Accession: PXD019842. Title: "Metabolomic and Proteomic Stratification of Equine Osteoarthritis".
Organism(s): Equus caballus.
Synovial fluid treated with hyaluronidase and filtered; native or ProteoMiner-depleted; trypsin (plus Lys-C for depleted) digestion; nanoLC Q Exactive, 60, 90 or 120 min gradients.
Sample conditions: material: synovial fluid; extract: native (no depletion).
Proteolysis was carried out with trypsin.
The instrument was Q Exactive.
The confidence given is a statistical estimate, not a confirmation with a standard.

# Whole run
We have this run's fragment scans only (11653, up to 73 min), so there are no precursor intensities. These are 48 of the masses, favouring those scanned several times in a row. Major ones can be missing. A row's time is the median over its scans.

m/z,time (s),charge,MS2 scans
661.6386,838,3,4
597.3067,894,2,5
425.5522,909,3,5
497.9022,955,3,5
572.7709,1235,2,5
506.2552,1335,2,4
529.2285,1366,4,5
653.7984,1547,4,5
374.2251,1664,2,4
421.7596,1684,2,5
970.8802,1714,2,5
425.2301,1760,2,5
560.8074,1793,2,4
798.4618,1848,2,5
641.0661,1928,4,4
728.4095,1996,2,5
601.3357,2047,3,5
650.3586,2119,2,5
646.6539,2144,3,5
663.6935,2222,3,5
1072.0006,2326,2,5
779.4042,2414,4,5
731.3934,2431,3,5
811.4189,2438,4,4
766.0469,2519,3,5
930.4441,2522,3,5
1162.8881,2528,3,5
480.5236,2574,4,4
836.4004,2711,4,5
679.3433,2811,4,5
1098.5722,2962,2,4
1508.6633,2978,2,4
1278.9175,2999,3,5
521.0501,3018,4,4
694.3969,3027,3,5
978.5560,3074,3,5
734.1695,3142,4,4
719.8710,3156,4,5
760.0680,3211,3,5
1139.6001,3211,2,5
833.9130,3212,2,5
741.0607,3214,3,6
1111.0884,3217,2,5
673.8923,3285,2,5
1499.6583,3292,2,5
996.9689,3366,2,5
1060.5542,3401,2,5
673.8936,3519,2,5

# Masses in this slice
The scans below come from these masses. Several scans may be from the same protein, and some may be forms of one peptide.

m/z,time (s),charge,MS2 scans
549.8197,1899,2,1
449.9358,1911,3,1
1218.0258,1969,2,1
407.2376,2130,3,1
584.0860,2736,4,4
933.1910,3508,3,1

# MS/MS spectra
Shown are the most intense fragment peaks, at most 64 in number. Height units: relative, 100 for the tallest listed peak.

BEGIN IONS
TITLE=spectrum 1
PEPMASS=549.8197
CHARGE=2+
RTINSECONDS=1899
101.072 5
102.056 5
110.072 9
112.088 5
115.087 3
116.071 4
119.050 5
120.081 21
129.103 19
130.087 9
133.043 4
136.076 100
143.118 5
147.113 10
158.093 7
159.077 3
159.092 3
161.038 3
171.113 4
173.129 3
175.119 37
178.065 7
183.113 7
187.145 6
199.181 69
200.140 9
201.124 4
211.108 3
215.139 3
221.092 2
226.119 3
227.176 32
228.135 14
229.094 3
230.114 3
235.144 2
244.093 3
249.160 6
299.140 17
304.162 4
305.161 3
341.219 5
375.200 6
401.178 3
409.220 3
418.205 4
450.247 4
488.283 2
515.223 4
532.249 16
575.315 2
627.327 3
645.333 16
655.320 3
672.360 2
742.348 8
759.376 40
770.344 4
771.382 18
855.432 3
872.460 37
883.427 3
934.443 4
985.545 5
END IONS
Ions assigned: 175.119 = y1 +R | 304.162 = y2 +E | 418.205 = y3 +N | 532.249 = y4 +N | 645.333 = y5 +I | 759.376 = y6 +N | 872.460 = y7 +I | 985.545 = y8 +L | 227.176 = b2 +LL | 158.093 = y1-NH3 | 401.178 = y3-NH3 | 515.223 = y4-NH3 | 627.327 = y5-H2O | 742.348 = y6-NH3 | 855.432 = y7-NH3 | 199.181 = a2 | 200.140 = int. IN-CO | 228.135 = int. IN | 229.094 = int. NN | 244.093 = int. NE | 341.219 = int. LIN | 102.056 = E immonium | 112.088 = R-NH3 immonium
Best hit: LLININNER
Reliability: 0.99
From: Immmunoglobulin lambda light chain variable region (IGL, A0A0A1E921)

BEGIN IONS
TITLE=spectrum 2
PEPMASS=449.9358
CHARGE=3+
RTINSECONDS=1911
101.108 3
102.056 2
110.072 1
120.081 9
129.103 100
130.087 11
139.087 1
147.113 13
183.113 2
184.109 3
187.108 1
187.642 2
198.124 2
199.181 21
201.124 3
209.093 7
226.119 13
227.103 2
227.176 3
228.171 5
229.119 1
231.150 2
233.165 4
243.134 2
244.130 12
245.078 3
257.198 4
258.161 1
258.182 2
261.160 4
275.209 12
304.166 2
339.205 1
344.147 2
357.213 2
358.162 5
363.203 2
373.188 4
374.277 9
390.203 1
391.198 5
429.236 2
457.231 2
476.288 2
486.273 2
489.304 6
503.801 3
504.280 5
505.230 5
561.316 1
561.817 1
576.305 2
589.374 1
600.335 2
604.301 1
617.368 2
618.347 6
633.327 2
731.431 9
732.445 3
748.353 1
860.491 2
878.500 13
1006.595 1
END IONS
Ions assigned: 147.113 = y1 +K | 275.209 = y2 +K | 374.277 = y3 +V | 187.642 = y3++ | 489.304 = y4 +D | 618.347 = y5 +E | 731.431 = y6 +L | 878.500 = y7 +F | 1006.595 = y8 +K | 503.801 = y8++ | 561.316 = y9++ +D | 227.176 = b2 +LL | 617.368 = b5 +DKF | 129.103 = y1-H2O | 130.087 = y1-NH3 | 257.198 = y2-H2O | 258.182 = y2-NH3 | 860.491 = y7-H2O | 600.335 = b5-NH3 | 357.213 = b6-NH3++ | 199.181 = a2 | 589.374 = a5 | 344.147 = int. EDV | 358.162 = int. LED | 390.203 = int. FLE | 391.198 = int. DKF | 457.231 = int. LEDV | 504.280 = int. LDKF | 505.230 = int. FLED | 101.108 = K immonium | 102.056 = E immonium | 120.081 = F immonium | 561.817 = y9++ isotope
Best hit: LLDKFLEDVKK
Reliability: 0.99
From: Alpha-1-antiproteinase 2 (P38029)

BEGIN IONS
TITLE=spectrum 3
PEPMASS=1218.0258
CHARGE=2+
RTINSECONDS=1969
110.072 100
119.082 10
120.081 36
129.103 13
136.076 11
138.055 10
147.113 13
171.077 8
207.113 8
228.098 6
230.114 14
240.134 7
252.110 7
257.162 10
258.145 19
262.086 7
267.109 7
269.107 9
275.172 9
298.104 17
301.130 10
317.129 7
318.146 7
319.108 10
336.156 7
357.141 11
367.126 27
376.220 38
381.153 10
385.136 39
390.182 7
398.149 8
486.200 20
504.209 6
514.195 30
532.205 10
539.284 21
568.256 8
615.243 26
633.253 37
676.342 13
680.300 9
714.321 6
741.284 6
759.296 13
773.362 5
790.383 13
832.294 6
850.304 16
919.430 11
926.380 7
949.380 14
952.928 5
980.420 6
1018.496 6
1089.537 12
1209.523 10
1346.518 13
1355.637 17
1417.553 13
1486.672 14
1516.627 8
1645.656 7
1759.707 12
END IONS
Ions assigned: 147.113 = y1 +K | 714.321 = y5 | 633.253 = y10++ | 504.209 = b5 | 129.103 = y1-H2O | 486.200 = b5-H2O | 1209.523 = precursor-NH3++ | 136.076 = Y immonium
Best hit: EGMVSIM[Oxidation]SYRN[Deamidated]ADYSYSMWK
Reliability: 0.55
From: Complement C5 (C5, A0A9L0RMF3), if the peptide is right

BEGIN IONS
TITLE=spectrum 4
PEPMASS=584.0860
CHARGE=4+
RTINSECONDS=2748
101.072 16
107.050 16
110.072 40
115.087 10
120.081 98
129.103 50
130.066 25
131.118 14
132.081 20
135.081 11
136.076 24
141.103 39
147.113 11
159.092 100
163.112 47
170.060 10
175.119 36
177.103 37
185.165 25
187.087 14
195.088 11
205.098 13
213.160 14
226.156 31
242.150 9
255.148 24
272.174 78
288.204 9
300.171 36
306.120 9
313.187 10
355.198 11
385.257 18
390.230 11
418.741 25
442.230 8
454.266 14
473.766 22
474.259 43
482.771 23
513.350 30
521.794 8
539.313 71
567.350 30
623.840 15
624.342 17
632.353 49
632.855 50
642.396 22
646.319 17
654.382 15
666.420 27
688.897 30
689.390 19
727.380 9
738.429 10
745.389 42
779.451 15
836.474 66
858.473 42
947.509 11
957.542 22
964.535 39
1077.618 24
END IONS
Ions assigned: 175.119 = y1 +R | 272.174 = y2 +P | 385.257 = y3 +L | 513.350 = y4 +K | 642.396 = y5 +E | 779.451 = y6 +H | 390.230 = y6++ | 836.474 = y7 +G | 418.741 = y7++ | 964.535 = y8 +Q | 482.771 = y8++ | 1077.618 = y9 +L | 539.313 = y9++ | 632.353 = y10++ +W | 688.897 = y11++ +L | 738.429 = y12++ +V | 205.098 = b2 +GF | 646.319 = b6 | 745.389 = b7 +V | 858.473 = b8 +L | 957.542 = b9 +V | 255.148 = y2-NH3 | 313.187 = y5-NH3++ | 947.509 = y8-NH3 | 473.766 = y8-H2O++ | 474.259 = y8-NH3++ | 623.840 = y10-NH3++ | 187.087 = b2-H2O | 727.380 = b7-H2O | 177.103 = a2 | 185.165 = int. VL-CO | 195.088 = int. GH | 213.160 = int. VL | 226.156 = int. PK | 242.150 = int. LQ | 300.171 = int. LW | 355.198 = int. PKE | 442.230 = int. SPKE | 454.266 = int. PKEV | 567.350 = int. PKEVL | 666.420 = int. PKEVLV | 101.072 = Q immonium | 110.072 = H immonium | 120.081 = F immonium | 159.092 = W immonium | 624.342 = y10-NH3++ isotope | 632.855 = y10++ isotope
Best hit: GFSPKEVLVLWLQGHEKLPR
Reliability: 0.99
From: Ig-like domain-containing protein (A0A9L0SDG9)

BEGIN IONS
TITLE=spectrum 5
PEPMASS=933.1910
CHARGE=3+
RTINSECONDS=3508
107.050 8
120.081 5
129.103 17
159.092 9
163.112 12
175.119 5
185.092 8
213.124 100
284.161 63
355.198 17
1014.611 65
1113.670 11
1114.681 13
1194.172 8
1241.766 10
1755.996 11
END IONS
Ions assigned: 175.119 = y1 +R | 1014.611 = y9 | 1113.670 = y10 +V | 1241.766 = y11 +K | 213.124 = b2 +[Acetyl]-AV | 284.161 = b3 +A | 355.198 = b4 +A | 185.092 = int. PS | 120.081 = F immonium | 159.092 = W immonium | 1114.681 = y10 isotope
Best hit: [Acetyl]-AVAAGPSFWLGNETLKVPLALFALNR
Reliability: 0.90
From: Xaa-Pro dipeptidase (PEPD, A0A9L0RR29)

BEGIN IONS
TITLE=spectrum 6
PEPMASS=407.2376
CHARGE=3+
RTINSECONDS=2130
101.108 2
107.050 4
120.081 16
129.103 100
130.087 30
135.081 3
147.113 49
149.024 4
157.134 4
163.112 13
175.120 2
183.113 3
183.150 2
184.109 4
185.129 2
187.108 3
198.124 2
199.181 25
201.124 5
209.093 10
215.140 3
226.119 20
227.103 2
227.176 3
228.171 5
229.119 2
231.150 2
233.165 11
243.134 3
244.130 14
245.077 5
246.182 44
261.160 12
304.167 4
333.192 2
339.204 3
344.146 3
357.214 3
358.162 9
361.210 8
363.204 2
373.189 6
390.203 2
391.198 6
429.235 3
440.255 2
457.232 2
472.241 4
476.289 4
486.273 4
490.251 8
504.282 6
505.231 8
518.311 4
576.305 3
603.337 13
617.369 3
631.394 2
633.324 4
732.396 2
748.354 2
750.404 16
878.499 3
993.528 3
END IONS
Relative to scan 2, the neutral mass is about 128.09 Da lighter. Recurring here: scan 2's b2, b5 and y1. Shifted by that mass: scan 2's y3 to 246.182 (y2 here), y4 to 361.210 (y3 here), y5 to 490.251 (y4 here), y6 to 603.337 (y5 here), y7 to 750.404 (y6 here).
Ions assigned: 147.113 = y1 +K | 246.182 = y2 +V | 361.210 = y3 +D | 490.251 = y4 +E | 603.337 = y5 +L | 750.404 = y6 +F | 878.499 = y7 +K | 993.528 = y8 +D | 227.176 = b2 +LL | 617.369 = b5 +DKF | 129.103 = y1-H2O | 130.087 = y1-NH3 | 228.171 = y2-H2O | 472.241 = y4-H2O | 732.396 = y6-H2O | 357.214 = b6-NH3++ | 199.181 = a2 | 201.124 = int. LD-CO | 215.140 = int. LE-CO | 229.119 = int. LD | 233.165 = int. FL-CO | 243.134 = int. LE | 244.130 = int. DK | 245.077 = int. ED | 261.160 = int. FL | 344.146 = int. EDV | 358.162 = int. LED | 390.203 = int. FLE | 391.198 = int. DKF | 457.232 = int. LEDV | 504.282 = int. LDKF | 505.231 = int. FLED | 101.108 = K immonium | 120.081 = F immonium
Best hit: LLDKFLEDVK
Reliability: 0.99
From: Alpha-1-antiproteinase 2 (P38029)

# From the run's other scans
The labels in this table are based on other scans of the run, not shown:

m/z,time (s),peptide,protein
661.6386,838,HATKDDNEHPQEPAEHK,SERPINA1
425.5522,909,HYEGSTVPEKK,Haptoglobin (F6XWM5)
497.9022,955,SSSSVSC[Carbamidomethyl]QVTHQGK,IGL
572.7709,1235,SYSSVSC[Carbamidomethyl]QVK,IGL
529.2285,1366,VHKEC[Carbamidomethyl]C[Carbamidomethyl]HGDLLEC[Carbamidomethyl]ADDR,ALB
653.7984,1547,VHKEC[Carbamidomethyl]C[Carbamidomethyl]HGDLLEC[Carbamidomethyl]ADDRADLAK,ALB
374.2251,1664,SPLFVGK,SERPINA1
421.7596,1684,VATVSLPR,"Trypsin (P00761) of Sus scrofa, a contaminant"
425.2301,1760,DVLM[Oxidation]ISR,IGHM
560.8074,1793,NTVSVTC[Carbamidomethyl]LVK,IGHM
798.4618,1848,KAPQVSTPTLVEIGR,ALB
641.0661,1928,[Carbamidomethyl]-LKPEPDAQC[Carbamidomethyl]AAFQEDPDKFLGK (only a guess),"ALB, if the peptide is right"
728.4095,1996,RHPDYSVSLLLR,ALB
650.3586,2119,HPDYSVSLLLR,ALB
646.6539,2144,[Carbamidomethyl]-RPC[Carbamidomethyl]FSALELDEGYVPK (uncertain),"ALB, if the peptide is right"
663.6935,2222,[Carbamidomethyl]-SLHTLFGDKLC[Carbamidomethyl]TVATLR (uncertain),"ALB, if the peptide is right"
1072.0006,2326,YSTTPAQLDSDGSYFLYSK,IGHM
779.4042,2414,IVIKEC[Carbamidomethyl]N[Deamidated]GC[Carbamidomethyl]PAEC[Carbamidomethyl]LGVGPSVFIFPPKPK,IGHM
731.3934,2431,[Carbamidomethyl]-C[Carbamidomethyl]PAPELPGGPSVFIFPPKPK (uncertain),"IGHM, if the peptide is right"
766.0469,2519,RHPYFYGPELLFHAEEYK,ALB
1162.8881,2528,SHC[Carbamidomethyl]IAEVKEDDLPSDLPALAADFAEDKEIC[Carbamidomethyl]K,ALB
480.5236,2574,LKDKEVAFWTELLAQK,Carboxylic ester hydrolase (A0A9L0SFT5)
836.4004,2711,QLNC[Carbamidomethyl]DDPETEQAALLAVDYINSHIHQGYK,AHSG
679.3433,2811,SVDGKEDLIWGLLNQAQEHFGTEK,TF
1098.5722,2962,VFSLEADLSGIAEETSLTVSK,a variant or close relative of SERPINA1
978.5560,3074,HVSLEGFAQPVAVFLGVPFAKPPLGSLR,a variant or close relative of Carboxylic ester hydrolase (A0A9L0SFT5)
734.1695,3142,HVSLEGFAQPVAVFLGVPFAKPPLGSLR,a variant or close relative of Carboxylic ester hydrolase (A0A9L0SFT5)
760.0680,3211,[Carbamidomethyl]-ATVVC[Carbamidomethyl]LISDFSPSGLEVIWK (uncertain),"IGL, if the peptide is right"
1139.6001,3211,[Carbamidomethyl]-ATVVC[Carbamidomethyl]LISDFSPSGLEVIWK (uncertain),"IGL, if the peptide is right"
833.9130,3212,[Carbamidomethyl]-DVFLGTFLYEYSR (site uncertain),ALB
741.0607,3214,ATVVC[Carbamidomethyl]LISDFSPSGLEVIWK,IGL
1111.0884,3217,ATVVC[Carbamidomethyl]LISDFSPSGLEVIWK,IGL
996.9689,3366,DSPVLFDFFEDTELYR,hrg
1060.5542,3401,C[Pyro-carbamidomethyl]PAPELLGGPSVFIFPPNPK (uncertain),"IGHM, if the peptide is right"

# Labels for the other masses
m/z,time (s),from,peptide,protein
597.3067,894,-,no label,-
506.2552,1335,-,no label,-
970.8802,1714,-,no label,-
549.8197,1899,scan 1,LLININNER,IGL
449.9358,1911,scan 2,LLDKFLEDVKK,Alpha-1-antiproteinase 2 (P38029)
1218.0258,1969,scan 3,EGMVSIM[Oxidation]SYRN[Deamidated]ADYSYSMWK (uncertain),"Complement C5 (A0A9L0RMF3), if the peptide is right"
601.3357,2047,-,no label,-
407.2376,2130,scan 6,LLDKFLEDVK,Alpha-1-antiproteinase 2 (P38029)
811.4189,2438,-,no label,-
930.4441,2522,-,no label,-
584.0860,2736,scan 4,GFSPKEVLVLWLQGHEKLPR,Ig-like domain-containing protein (A0A9L0SDG9)
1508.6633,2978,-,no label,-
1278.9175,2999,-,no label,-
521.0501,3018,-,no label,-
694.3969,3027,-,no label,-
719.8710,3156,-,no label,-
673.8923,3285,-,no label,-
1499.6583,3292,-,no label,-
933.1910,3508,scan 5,[Acetyl]-AVAAGPSFWLGNETLKVPLALFALNR,PEPD
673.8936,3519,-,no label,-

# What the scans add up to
- Scans 2 and 6: 2 peptides of Alpha-1-antiproteinase 2 (P38029). These scans cover residues 153-163 of its 421 residues.